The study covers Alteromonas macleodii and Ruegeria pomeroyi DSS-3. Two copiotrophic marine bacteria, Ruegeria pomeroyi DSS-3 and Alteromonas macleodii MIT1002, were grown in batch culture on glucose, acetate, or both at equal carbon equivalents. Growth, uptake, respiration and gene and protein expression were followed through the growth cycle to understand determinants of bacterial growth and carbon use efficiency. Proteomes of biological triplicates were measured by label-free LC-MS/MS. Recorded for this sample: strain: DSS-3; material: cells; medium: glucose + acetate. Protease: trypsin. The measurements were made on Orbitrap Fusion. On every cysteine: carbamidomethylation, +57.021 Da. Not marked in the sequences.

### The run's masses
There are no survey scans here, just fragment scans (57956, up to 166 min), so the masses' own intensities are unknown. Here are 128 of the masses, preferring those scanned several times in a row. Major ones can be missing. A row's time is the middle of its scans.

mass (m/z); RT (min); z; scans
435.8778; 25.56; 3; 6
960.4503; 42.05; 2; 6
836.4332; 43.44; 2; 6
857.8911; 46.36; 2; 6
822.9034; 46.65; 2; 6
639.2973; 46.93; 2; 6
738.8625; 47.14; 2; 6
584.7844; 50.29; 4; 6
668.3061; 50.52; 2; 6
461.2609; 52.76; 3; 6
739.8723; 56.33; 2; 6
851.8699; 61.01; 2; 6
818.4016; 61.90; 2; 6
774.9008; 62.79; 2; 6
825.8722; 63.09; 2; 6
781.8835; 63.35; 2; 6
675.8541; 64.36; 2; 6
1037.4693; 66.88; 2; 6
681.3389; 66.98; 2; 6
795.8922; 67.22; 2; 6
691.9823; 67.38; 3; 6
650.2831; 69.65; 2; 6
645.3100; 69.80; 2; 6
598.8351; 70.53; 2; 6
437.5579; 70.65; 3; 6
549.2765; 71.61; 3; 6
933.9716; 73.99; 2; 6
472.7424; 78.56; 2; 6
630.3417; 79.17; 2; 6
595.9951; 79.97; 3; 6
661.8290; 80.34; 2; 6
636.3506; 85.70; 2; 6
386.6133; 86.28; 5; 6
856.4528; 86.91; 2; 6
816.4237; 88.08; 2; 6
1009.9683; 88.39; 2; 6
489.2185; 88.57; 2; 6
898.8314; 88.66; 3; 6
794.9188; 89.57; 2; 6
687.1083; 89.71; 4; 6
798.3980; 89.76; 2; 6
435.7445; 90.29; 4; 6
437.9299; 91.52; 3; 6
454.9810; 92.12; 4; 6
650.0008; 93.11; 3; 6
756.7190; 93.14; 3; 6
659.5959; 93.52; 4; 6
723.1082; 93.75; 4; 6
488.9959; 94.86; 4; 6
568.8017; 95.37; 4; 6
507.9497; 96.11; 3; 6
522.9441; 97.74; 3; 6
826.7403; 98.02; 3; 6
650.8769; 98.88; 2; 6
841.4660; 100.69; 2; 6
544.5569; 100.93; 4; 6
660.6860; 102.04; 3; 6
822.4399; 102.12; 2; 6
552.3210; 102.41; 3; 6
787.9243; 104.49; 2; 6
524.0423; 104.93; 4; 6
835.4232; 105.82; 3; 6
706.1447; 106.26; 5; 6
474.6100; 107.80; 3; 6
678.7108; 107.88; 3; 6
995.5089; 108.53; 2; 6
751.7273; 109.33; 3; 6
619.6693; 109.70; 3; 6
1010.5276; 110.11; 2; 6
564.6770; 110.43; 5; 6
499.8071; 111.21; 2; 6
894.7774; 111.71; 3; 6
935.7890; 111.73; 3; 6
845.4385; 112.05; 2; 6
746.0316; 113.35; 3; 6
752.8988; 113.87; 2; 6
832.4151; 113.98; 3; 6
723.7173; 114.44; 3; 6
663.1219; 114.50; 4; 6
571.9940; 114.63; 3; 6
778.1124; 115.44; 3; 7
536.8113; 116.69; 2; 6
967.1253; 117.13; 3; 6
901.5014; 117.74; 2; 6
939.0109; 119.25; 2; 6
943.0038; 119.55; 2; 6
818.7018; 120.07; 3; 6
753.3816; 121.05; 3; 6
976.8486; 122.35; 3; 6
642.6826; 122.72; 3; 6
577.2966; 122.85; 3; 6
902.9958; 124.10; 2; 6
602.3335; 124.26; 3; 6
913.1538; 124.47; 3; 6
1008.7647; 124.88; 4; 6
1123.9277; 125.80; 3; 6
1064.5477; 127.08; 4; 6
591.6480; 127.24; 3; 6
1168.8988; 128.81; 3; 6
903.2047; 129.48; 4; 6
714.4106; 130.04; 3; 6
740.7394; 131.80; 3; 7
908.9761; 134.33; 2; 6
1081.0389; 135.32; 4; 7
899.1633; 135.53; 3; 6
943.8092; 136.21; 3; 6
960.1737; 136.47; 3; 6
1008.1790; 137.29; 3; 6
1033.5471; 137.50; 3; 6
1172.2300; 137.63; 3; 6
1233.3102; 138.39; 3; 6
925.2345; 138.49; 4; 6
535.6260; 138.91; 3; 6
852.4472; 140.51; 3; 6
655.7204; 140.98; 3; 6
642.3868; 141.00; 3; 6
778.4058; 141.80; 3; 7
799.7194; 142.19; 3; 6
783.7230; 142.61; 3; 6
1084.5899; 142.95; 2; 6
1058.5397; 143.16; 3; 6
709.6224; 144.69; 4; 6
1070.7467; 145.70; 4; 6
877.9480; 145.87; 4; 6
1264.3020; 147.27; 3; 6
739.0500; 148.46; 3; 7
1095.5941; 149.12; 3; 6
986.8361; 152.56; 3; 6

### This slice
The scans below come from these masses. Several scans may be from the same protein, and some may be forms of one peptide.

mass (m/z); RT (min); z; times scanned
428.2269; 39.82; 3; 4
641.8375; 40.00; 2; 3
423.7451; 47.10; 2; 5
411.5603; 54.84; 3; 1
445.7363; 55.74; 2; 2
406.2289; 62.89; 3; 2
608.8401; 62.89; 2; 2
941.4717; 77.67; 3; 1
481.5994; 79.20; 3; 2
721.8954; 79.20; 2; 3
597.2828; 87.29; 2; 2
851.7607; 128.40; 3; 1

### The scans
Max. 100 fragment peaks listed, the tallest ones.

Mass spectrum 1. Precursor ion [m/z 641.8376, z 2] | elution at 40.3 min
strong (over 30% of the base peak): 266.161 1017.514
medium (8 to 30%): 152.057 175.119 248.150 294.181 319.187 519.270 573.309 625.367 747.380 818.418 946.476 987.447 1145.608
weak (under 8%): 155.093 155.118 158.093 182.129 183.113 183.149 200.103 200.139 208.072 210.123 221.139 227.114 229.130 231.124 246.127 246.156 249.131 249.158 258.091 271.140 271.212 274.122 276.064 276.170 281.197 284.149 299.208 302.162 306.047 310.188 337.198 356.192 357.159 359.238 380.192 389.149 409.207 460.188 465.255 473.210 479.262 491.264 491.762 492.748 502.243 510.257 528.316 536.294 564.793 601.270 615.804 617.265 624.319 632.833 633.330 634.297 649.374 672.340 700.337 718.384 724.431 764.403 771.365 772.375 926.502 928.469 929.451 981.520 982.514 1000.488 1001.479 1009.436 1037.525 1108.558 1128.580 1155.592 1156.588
First choice: HKAQALDCLAR (0.99)
Peak labels:
mz,ion
175.119,y1
246.156,y2
359.238,y3
519.270,y4
634.297,y5
747.380,y6
818.418,y7
946.476,y8
1017.514,y9
1145.608,y10
573.309,y10^2+
266.161,b2
337.198,b3
465.255,b4
536.294,b5
649.374,b6
764.403,b7
1037.525,b9
1108.558,b10
158.093,y1-17
229.130,y2-17
502.243,y4-17
617.265,y5-17
928.469,y8-18
929.451,y8-17
1000.488,y9-17
1128.580,y10-17
564.793,y10-17^2+
248.150,b2-18
249.131,b2-17
319.187,b3-18
510.257,b9-18^2+
632.833,prec-18^2+
633.330,prec-17^2+
200.103,int. AQ
200.139,int. KA
246.127,int. CL-28
271.140,int. AQA
274.122,int. CL
276.064,int. DC
389.149,int. LDC
460.188,int. ALDC

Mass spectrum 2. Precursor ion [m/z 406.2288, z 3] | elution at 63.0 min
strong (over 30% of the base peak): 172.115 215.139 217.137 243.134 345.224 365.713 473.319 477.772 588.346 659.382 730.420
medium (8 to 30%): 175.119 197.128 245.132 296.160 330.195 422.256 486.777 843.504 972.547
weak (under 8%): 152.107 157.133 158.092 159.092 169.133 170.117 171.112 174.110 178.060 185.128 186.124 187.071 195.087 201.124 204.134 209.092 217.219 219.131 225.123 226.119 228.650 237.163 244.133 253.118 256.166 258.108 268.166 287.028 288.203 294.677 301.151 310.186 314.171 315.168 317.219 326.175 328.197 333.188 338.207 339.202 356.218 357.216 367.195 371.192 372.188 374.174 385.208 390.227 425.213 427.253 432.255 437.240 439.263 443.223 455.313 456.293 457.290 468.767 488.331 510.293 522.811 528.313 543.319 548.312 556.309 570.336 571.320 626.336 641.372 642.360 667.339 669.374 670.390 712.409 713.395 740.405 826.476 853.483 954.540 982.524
First choice: MIELAADKGIR (0.99)
Peak labels:
mz,ion
175.119,y1
288.203,y2
345.224,y3
473.319,y4
237.163,y4^2+
588.346,y5
294.677,y5^2+
659.382,y6
330.195,y6^2+
730.420,y7
365.713,y7^2+
843.504,y8
422.256,y8^2+
972.547,y9
486.777,y9^2+
543.319,y10^2+
245.132,b2
374.174,b3
158.092,y1-17
328.197,y3-17
456.293,y4-17
228.650,y4-17^2+
570.336,y5-18
571.320,y5-17
641.372,y6-18
642.360,y6-17
712.409,y7-18
713.395,y7-17
826.476,y8-17
954.540,y9-18
477.772,y9-18^2+
217.137,a2
157.133,int. LA-28
171.112,int. GI
185.128,int. LA
186.124,int. KG
187.071,int. AD
215.139,int. IE-28
225.123,int. IE-18
243.134,int. IE
256.166,int. LAA
258.108,int. AAD
296.160,int. ELA-18
301.151,int. DKG
314.171,int. ELA
315.168,int. ADK
338.207,int. IEL-18
356.218,int. IEL
371.192,int. LAAD
372.188,int. ADKG
385.208,int. ELAA
427.253,int. IELA

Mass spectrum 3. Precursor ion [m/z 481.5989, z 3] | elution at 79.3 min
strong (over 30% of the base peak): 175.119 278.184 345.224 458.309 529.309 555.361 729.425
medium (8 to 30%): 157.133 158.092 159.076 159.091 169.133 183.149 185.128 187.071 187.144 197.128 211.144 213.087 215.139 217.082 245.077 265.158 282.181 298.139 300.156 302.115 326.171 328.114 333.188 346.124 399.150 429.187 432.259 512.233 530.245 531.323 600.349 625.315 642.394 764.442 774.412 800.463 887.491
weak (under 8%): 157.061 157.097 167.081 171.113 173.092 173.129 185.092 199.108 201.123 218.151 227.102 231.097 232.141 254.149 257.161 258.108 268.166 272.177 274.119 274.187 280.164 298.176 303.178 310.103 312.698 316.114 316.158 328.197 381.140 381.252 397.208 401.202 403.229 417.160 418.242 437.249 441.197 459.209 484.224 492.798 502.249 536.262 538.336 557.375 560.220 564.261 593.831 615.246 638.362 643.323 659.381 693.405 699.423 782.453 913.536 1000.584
First choice: LADETIASSPLAVR (0.99)
Peak labels:
mz,ion
175.119,y1
274.187,y2
345.224,y3
458.309,y4
555.361,y5
278.184,y5^2+
642.394,y6
729.425,y7
800.463,y8
185.128,b2
300.156,b3
530.245,b5
643.323,b6
158.092,y1-17
257.161,y2-17
328.197,y3-17
538.336,y5-17
312.698,y6-18^2+
782.453,y8-18
512.233,b5-18
625.315,b6-18
157.133,a2
502.249,a5
157.097,int. SP-28
159.076,int. AS
167.081,int. SP-18
171.113,int. AV
183.149,int. PL-28
185.092,int. SP
187.071,int. AD
187.144,int. TI-28
197.128,int. TI-18
211.144,int. PL
213.087,int. ET-18
215.139,int. TI
217.082,int. DE-28
231.097,int. ET
245.077,int. DE
280.164,int. SPL-18
282.181,int. PLA
298.176,int. SPL
316.114,int. ADE
328.114,int. DET-18
346.124,int. DET
381.252,int. PLAV
417.160,int. ADET
459.209,int. DETI

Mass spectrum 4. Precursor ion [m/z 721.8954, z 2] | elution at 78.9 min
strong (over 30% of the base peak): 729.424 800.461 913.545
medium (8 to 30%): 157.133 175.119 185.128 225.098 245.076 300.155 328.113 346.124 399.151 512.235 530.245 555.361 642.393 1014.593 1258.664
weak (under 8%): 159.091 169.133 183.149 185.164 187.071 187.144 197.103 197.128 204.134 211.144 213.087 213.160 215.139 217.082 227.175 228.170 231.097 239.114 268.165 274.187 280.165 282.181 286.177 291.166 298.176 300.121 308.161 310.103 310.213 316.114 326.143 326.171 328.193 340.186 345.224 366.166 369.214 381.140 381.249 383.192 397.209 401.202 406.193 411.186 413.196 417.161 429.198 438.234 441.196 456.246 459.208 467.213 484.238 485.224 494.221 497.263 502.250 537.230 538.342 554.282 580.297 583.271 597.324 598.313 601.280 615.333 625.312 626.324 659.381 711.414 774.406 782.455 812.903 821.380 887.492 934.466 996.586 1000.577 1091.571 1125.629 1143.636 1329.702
The same neutral mass as scan 3, at another charge and at about the same time. Shared peaks include that scan's b5, y1, y2, y3, y5, y6, y7 and y8.
First choice: LADETIASSPLAVR (0.99)
Peak labels:
mz,ion
175.119,y1
274.187,y2
345.224,y3
555.361,y5
642.393,y6
729.424,y7
800.461,y8
913.545,y9
1014.593,y10
1143.636,y11
1258.664,y12
1329.702,y13
185.128,b2
300.155,b3
429.198,b4
530.245,b5
711.414,y7-18
782.455,y8-18
996.586,y10-18
1125.629,y11-18
411.186,b4-18
512.235,b5-18
157.133,a2
401.202,a4
502.250,a5
183.149,int. PL-28
187.071,int. AD
187.144,int. TI-28
197.128,int. TI-18
211.144,int. PL
213.087,int. ET-18
215.139,int. TI
217.082,int. DE-28
231.097,int. ET
245.076,int. DE
268.165,int. TIA-18
280.165,int. SPL-18
282.181,int. PLA
286.177,int. TIA
298.176,int. SPL
316.114,int. ADE
328.113,int. DET-18
346.124,int. DET
369.214,int. SPLA
381.249,int. PLAV
417.161,int. ADET
459.208,int. DETI
Probably co-isolated: IVSHTPIEVDHLGQVMDSGK (3+, m/z 721.37): y2 204.134, b2 213.160, y3 291.166, y4 406.193, y5 537.230, y8 821.380, y9 934.466, b10 1091.571

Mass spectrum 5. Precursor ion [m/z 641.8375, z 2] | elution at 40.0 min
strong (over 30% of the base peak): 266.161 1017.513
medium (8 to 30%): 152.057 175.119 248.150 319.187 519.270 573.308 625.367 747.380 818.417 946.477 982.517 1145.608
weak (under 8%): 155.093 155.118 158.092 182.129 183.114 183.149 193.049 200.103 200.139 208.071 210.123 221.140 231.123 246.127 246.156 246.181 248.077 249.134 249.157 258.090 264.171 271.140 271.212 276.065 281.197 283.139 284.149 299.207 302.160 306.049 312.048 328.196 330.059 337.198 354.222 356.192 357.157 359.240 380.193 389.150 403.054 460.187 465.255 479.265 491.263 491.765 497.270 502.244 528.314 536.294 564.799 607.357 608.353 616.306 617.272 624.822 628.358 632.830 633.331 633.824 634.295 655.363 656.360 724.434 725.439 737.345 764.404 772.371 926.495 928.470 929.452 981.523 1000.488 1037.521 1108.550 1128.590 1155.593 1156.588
Same precursor as scan 1 and at about the same time. Recurring here: that scan's y4, y5, y6, y7, y8, y9, y10 and y10^2+.
First choice: HKAQALDCLAR (0.99)
Peak labels:
mz,ion
175.119,y1
246.156,y2
359.240,y3
519.270,y4
634.295,y5
747.380,y6
818.417,y7
946.477,y8
1017.513,y9
1145.608,y10
573.308,y10^2+
266.161,b2
337.198,b3
465.255,b4
536.294,b5
764.404,b7
1037.521,b9
1108.550,b10
158.092,y1-17
502.244,y4-17
617.272,y5-17
928.470,y8-18
929.452,y8-17
1000.488,y9-17
1128.590,y10-17
564.799,y10-17^2+
248.150,b2-18
249.134,b2-17
319.187,b3-18
632.830,prec-18^2+
200.103,int. AQ
200.139,int. KA
271.140,int. AQA
276.065,int. DC
328.196,int. KAQ
389.150,int. LDC
460.187,int. ALDC
633.331,prec-18^2+ isotope

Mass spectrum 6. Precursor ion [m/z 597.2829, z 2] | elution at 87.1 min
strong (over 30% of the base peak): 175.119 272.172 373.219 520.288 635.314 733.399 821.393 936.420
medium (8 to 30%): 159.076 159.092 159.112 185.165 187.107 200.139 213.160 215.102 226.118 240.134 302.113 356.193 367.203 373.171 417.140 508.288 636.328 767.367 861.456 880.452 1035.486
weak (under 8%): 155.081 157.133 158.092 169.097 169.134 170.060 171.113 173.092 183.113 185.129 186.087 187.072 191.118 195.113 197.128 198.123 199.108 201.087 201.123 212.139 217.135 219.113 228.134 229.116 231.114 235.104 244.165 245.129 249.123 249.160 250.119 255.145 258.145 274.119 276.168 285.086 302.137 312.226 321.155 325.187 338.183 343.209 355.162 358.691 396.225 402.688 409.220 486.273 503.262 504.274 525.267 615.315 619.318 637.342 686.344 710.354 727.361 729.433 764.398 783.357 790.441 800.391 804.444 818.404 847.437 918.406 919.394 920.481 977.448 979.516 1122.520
First choice: ASVDWDFPTR (0.99)
Peak labels:
mz,ion
175.119,y1
276.168,y2
373.219,y3
520.288,y4
635.314,y5
821.393,y6
936.420,y7
1035.486,y8
1122.520,y9
159.076,b2
258.145,b3
373.171,b4
918.406,b8
158.092,y1-17
356.193,y3-17
503.262,y4-17
402.688,y6-17^2+
919.394,y7-17
240.134,b3-18
355.162,b4-18
159.112,int. SV-28
169.097,int. SV-18
171.113,int. PT-28
187.107,int. SV
199.108,int. PT
215.102,int. VD
217.135,int. FP-28
245.129,int. FP
274.119,int. DW-28
302.113,int. DW
417.140,int. DWD
159.092,immonium W

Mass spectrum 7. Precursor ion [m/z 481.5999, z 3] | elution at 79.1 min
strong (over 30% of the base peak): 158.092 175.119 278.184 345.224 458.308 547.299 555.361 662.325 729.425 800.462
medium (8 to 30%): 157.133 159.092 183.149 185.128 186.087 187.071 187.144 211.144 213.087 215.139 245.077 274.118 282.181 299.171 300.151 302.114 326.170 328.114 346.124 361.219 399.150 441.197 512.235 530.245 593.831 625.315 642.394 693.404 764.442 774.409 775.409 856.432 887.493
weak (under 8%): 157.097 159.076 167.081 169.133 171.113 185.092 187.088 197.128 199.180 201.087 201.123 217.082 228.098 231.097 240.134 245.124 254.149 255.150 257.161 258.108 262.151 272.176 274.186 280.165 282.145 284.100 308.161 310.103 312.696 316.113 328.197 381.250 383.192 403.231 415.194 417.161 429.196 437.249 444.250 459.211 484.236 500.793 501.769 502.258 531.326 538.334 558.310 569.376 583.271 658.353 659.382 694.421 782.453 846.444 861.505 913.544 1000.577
Same neutral mass as scan 4, at another charge and at about the same time. Shared peaks include that scan's y1, y2, y3, y5, y6, y7, y8 and y9.
First choice: LADETIASSPLAVR (0.99)
Peak labels:
mz,ion
175.119,y1
274.186,y2
345.224,y3
458.308,y4
555.361,y5
278.184,y5^2+
642.394,y6
729.425,y7
800.462,y8
913.544,y9
185.128,b2
300.151,b3
429.196,b4
530.245,b5
158.092,y1-17
257.161,y2-17
328.197,y3-17
538.334,y5-17
312.696,y6-18^2+
782.453,y8-18
282.145,b3-18
512.235,b5-18
625.315,b6-18
157.133,a2
157.097,int. SP-28
159.076,int. AS
167.081,int. SP-18
171.113,int. AV
183.149,int. PL-28
185.092,int. SP
187.071,int. AD
187.144,int. TI-28
197.128,int. TI-18
211.144,int. PL
213.087,int. ET-18
215.139,int. TI
217.082,int. DE-28
231.097,int. ET
245.077,int. DE
282.181,int. PLA
316.113,int. ADE
328.114,int. DET-18
346.124,int. DET
381.250,int. PLAV
417.161,int. ADET
459.211,int. DETI

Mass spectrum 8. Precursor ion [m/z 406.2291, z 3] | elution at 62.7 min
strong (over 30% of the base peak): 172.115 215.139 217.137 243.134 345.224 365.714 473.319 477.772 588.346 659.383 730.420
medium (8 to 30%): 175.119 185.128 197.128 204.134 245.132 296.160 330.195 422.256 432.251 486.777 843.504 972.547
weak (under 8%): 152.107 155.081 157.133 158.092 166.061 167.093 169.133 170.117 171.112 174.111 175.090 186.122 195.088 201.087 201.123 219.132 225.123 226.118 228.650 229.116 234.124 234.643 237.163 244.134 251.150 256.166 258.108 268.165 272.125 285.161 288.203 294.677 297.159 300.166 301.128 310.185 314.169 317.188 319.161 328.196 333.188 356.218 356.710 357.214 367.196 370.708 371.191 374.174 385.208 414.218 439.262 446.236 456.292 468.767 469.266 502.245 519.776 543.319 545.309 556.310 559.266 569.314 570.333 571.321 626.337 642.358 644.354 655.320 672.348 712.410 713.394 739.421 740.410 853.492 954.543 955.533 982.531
Same precursor as scan 2 and at about the same time. The peaks in common include scan 2's y6^2+, y7, y7^2+, y8, y8^2+, y9, y9^2+ and y10^2+.
First choice: MIELAADKGIR (0.99)
Peak labels:
mz,ion
175.119,y1
288.203,y2
345.224,y3
473.319,y4
237.163,y4^2+
588.346,y5
294.677,y5^2+
659.383,y6
330.195,y6^2+
730.420,y7
365.714,y7^2+
843.504,y8
422.256,y8^2+
972.547,y9
486.777,y9^2+
543.319,y10^2+
245.132,b2
374.174,b3
158.092,y1-17
328.196,y3-17
456.292,y4-17
228.650,y4-17^2+
570.333,y5-18
571.321,y5-17
642.358,y6-17
712.410,y7-18
713.394,y7-17
356.710,y7-18^2+
954.543,y9-18
477.772,y9-18^2+
217.137,a2
157.133,int. LA-28
171.112,int. GI
185.128,int. LA
186.122,int. KG
215.139,int. IE-28
225.123,int. IE-18
243.134,int. IE
256.166,int. LAA
258.108,int. AAD
296.160,int. ELA-18
314.169,int. ELA
356.218,int. IEL
371.191,int. LAAD
385.208,int. ELAA

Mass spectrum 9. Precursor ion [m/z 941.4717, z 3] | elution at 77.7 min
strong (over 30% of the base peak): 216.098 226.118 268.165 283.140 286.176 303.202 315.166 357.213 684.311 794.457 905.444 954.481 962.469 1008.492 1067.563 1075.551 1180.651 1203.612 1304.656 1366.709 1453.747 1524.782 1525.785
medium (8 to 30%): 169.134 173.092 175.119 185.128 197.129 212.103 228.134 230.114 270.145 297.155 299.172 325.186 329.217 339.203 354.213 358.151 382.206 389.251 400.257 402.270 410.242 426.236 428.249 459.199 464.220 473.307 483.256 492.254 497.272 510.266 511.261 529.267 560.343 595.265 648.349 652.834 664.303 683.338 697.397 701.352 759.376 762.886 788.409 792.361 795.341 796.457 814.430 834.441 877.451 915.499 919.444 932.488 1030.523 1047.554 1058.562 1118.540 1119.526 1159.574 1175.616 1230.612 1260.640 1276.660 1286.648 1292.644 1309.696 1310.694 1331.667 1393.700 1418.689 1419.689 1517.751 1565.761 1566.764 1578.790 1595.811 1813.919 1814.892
First choice: no reliable match

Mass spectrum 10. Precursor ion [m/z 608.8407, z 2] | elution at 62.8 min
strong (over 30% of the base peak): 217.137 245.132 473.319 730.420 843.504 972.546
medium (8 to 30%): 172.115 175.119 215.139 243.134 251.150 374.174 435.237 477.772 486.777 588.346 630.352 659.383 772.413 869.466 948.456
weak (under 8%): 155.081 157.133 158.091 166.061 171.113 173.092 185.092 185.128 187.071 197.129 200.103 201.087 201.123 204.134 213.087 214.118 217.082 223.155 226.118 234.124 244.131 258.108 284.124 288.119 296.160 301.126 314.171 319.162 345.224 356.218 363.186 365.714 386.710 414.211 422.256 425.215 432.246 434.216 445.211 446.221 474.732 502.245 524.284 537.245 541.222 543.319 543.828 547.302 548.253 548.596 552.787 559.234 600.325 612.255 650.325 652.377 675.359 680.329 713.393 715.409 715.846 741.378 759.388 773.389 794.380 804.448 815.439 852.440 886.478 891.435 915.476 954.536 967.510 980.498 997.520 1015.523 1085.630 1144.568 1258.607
The same neutral mass as scan 8, at another charge and at about the same time. Recurring here: that scan's y6, y7, y7^2+, y8, y8^2+, y9, y9^2+ and y10^2+.
First choice: MIELAADKGIR (0.99)
Peak labels:
mz,ion
175.119,y1
345.224,y3
473.319,y4
588.346,y5
659.383,y6
730.420,y7
365.714,y7^2+
843.504,y8
422.256,y8^2+
972.546,y9
486.777,y9^2+
1085.630,y10
543.319,y10^2+
245.132,b2
374.174,b3
158.091,y1-17
713.393,y7-17
954.536,y9-18
477.772,y9-18^2+
217.137,a2
600.325,prec-17^2+
171.113,int. GI
187.071,int. AD
215.139,int. IE-28
243.134,int. IE
244.131,int. DK
258.108,int. AAD
296.160,int. ELA-18
314.171,int. ELA
356.218,int. IEL
Probably co-isolated: LAPDATNEEAYKVYSR (3+, m/z 609.64): b2 185.128, y3 425.215, y4 524.284, y5 652.377, y6 815.439, y7 886.478, y8 1015.523, y9 1144.568, y10 1258.607

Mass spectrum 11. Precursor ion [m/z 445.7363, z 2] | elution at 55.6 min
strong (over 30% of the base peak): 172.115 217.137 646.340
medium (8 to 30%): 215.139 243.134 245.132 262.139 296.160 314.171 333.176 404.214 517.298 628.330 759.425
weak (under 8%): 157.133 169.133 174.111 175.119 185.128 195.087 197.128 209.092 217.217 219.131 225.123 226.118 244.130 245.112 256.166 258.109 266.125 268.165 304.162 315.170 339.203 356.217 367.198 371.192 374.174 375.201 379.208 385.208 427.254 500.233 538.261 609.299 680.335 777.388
Compared with scan 2, the neutral mass is about 326.21 Da lighter. Recurring here: that scan's b2 and b3. Shifted by that mass: scan 2's y5 to 262.139 (y2 here), y6 to 333.176 (y3 here), y7 to 404.214 (y4 here), y8 to 517.298 (y5 here), y9 to 646.340 (y6 here).
First choice: MIELAADK (0.99)
Peak labels:
mz,ion
262.139,y2
333.176,y3
404.214,y4
517.298,y5
646.340,y6
759.425,y7
245.132,b2
374.174,b3
244.130,y2-18
245.112,y2-17
628.330,y6-18
217.137,a2
157.133,int. LA-28
185.128,int. LA
215.139,int. IE-28
225.123,int. IE-18
243.134,int. IE
256.166,int. LAA
258.109,int. AAD
296.160,int. ELA-18
314.171,int. ELA
356.217,int. IEL
371.192,int. LAAD
385.208,int. ELAA
427.254,int. IELA
Probably co-isolated: AGHLPCVEHPAAYAER (4+, m/z 445.22): y1 175.119, b3 266.125, y2 304.162, y3 375.201, b4 379.208, y4 538.261, y5 609.299, y6 680.335, y7 777.388

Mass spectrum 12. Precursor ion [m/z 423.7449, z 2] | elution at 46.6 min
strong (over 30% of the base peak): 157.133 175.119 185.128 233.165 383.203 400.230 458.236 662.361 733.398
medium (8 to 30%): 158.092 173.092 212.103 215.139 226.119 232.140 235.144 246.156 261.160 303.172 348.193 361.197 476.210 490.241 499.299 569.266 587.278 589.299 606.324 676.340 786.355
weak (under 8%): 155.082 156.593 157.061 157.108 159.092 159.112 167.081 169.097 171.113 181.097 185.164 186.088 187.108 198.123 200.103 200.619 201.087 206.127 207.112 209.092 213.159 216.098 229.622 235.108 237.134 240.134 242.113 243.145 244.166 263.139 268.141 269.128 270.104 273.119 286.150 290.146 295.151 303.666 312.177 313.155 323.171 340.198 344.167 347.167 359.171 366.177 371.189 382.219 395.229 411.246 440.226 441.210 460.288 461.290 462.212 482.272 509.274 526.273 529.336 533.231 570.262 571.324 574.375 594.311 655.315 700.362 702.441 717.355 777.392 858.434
First choice: IAYVPQR (0.99)
Peak labels:
mz,ion
175.119,y1
400.230,y3
499.299,y4
662.361,y5
733.398,y6
185.128,b2
348.193,b3
157.108,y1-18
158.092,y1-17
286.150,y2-17
382.219,y3-18
383.203,y3-17
482.272,y4-17
323.171,y5-17^2+
157.133,a2
198.123,int. PQ-28
207.112,int. AY-28
226.119,int. PQ
235.108,int. AY
235.144,int. YV-28
263.139,int. YV
Probably co-isolated: VAPNTANVHMEDVHR (4+, m/z 423.21): b2 171.113, y2 312.177, y3 411.246, y4 526.273, y5 655.315, y6 786.355

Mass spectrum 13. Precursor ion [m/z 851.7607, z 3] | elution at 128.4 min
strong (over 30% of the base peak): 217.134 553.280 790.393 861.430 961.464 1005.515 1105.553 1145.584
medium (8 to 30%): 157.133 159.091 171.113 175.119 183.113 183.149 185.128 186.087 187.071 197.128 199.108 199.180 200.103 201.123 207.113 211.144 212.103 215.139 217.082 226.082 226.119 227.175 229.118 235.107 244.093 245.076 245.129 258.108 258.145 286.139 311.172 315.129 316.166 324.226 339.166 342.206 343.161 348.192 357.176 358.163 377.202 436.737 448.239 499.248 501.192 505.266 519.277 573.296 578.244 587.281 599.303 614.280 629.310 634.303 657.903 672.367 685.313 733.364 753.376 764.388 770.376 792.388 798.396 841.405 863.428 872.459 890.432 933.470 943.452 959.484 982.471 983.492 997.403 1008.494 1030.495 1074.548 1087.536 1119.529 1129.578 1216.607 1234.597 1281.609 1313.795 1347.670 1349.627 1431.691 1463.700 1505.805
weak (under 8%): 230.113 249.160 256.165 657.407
First choice: ALAQEADLYLLDEPFAGVDAATEK with an M+3 precursor (0.98)
Peak labels:
mz,ion
377.202,y3
448.239,y4
519.277,y5
634.303,y6
790.393,y8
861.430,y9
1008.494,y10
1105.553,y11
553.280,y11^2+
1234.597,y12
1349.627,y13
185.128,b2
256.165,b3
258.145,y2-18
1087.536,y11-18
157.133,a2
258.108,int. DAA
286.139,int. VDA
316.166,int. PFA
343.161,int. AGVD
357.176,int. VDAA
358.163,int. LDE
505.266,int. DLYL
587.281,int. PFAGVD

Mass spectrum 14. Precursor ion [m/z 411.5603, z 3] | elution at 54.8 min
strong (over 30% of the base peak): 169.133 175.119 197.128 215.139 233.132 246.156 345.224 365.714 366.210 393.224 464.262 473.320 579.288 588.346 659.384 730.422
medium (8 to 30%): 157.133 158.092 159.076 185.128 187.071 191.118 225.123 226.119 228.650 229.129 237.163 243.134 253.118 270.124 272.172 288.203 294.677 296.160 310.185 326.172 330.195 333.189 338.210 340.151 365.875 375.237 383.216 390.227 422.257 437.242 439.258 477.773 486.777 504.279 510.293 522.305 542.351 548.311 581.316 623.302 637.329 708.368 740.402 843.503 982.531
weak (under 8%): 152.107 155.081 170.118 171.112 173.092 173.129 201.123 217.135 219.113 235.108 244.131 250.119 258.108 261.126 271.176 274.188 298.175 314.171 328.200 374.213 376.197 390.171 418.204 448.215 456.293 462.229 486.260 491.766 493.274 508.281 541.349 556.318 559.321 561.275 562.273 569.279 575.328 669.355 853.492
Compared with scan 10, the neutral mass is about 15.99 Da heavier. The peaks in common include scan 10's y4, y5, y6, y7, y7^2+, y8, y8^2+ and y9^2+. Moved by the same mass: that scan's b2 to 261.126, b3 to 390.171.
First choice: M[+15.9949]IELAADKGIR (0.99)
Peak labels:
mz,ion
175.119,y1
288.203,y2
345.224,y3
473.320,y4
237.163,y4^2+
588.346,y5
294.677,y5^2+
659.384,y6
330.195,y6^2+
730.422,y7
365.714,y7^2+
843.503,y8
422.257,y8^2+
486.777,y9^2+
261.126,b2
390.171,b3
158.092,y1-17
271.176,y2-17
328.200,y3-17
456.293,y4-17
228.650,y4-17^2+
477.773,y9-18^2+
197.128,b2-64
326.172,b3-64
439.258,b4-64
510.293,b5-64
233.132,a2
390.227,prec-64^3+
258.108,int. AAD
296.160,int. ELA-18
314.171,int. ELA

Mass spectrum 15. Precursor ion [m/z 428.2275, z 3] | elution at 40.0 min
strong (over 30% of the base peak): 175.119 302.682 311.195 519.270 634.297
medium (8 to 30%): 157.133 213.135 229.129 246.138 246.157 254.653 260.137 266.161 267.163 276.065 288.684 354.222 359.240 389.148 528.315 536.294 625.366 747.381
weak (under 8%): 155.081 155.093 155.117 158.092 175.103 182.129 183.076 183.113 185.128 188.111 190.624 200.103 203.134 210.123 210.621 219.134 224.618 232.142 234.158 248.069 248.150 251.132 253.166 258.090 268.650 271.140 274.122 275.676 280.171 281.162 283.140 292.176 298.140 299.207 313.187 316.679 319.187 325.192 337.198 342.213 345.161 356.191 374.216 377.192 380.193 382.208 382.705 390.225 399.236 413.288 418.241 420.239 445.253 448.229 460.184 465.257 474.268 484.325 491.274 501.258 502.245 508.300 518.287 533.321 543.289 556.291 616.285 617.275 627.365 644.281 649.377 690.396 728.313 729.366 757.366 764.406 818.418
Same neutral mass as scan 1, in a different charge state and at about the same time. Recurring here: scan 1's b7, y1, y2, y3, y4, y5, y6 and y7.
First choice: HKAQALDCLAR (0.99)
Peak labels:
mz,ion
175.119,y1
246.157,y2
359.240,y3
519.270,y4
260.137,y4^2+
634.297,y5
747.381,y6
818.418,y7
266.161,b2
337.198,b3
465.257,b4
536.294,b5
268.650,b5^2+
649.377,b6
325.192,b6^2+
764.406,b7
382.705,b7^2+
158.092,y1-17
229.129,y2-17
342.213,y3-17
501.258,y4-18
502.245,y4-17
616.285,y5-18
617.275,y5-17
729.366,y6-18
248.150,b2-18
319.187,b3-18
448.229,b4-17
224.618,b4-17^2+
518.287,b5-18
316.679,b6-17^2+
508.300,a5
157.133,int. AL-28
185.128,int. AL
200.103,int. AQ
248.069,int. DC-28
271.140,int. AQA
274.122,int. CL
276.065,int. DC
313.187,int. QAL
345.161,int. CLA
389.148,int. LDC
399.236,int. KAQA
460.184,int. ALDC

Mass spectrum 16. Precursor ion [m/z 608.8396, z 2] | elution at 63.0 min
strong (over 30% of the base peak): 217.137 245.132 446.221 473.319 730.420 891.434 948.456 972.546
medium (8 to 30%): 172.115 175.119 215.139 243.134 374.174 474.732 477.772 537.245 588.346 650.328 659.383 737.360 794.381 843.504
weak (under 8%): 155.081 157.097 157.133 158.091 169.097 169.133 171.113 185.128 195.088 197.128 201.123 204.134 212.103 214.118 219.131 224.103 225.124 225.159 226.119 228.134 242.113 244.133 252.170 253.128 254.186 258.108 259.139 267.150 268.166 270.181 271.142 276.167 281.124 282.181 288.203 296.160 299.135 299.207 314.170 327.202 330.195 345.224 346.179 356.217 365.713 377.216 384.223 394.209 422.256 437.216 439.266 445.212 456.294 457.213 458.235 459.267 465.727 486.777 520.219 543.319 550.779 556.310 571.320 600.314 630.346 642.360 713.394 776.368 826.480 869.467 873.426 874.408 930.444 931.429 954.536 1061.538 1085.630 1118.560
The same neutral mass as scan 2, in a different charge state and at about the same time. Shared peaks include that scan's y6^2+, y7, y7^2+, y8, y8^2+, y9, y9^2+ and y10^2+.
First choice: MIELAADKGIR (0.99)
Peak labels:
mz,ion
175.119,y1
288.203,y2
345.224,y3
473.319,y4
588.346,y5
659.383,y6
330.195,y6^2+
730.420,y7
365.713,y7^2+
843.504,y8
422.256,y8^2+
972.546,y9
486.777,y9^2+
1085.630,y10
543.319,y10^2+
245.132,b2
374.174,b3
158.091,y1-17
456.294,y4-17
571.320,y5-17
642.360,y6-17
713.394,y7-17
826.480,y8-17
954.536,y9-18
477.772,y9-18^2+
217.137,a2
346.179,a3
157.133,int. LA-28
171.113,int. GI
185.128,int. LA
215.139,int. IE-28
225.124,int. IE-18
243.134,int. IE
258.108,int. AAD
296.160,int. ELA-18
299.207,int. KGI
314.170,int. ELA
356.217,int. IEL
Probably co-isolated: VGIGPGSICTTR (2+, m/z 609.32): b2 157.097, b3 270.181, y2 276.167, b4 327.202, y3 377.216, y4 537.245, y5 650.328, y6 737.360, y7 794.381, y8 891.434, y9 948.456, y10 1061.538, y11 1118.560

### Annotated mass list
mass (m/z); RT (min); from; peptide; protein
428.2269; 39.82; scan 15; HKAQALDCLAR; sitB
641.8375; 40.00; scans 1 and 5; HKAQALDCLAR; sitB
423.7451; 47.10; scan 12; IAYVPQR; sitB
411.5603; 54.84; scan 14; M[+15.9949]IELAADKGIR; sitB
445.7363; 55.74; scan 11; MIELAADK; sitB
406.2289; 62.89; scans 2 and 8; MIELAADKGIR; sitB
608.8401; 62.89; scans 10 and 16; MIELAADKGIR; sitB
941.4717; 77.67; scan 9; no label; -
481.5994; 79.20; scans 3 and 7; LADETIASSPLAVR; sitB
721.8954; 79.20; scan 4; LADETIASSPLAVR; sitB
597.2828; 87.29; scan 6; ASVDWDFPTR; sitB
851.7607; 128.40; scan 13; ALAQEADLYLLDEPFAGVDAATEK with an M+3 precursor; a variant or close relative of sitB

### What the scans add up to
- Scans 1, 2, 3, 4, 5, 6, 7, 8, 10, 11, 12, 13, 14, 15 and 16: 7 peptides of Manganese ABC transporter, ATP-binding protein (sitB, Q5LN47) or of its close relatives.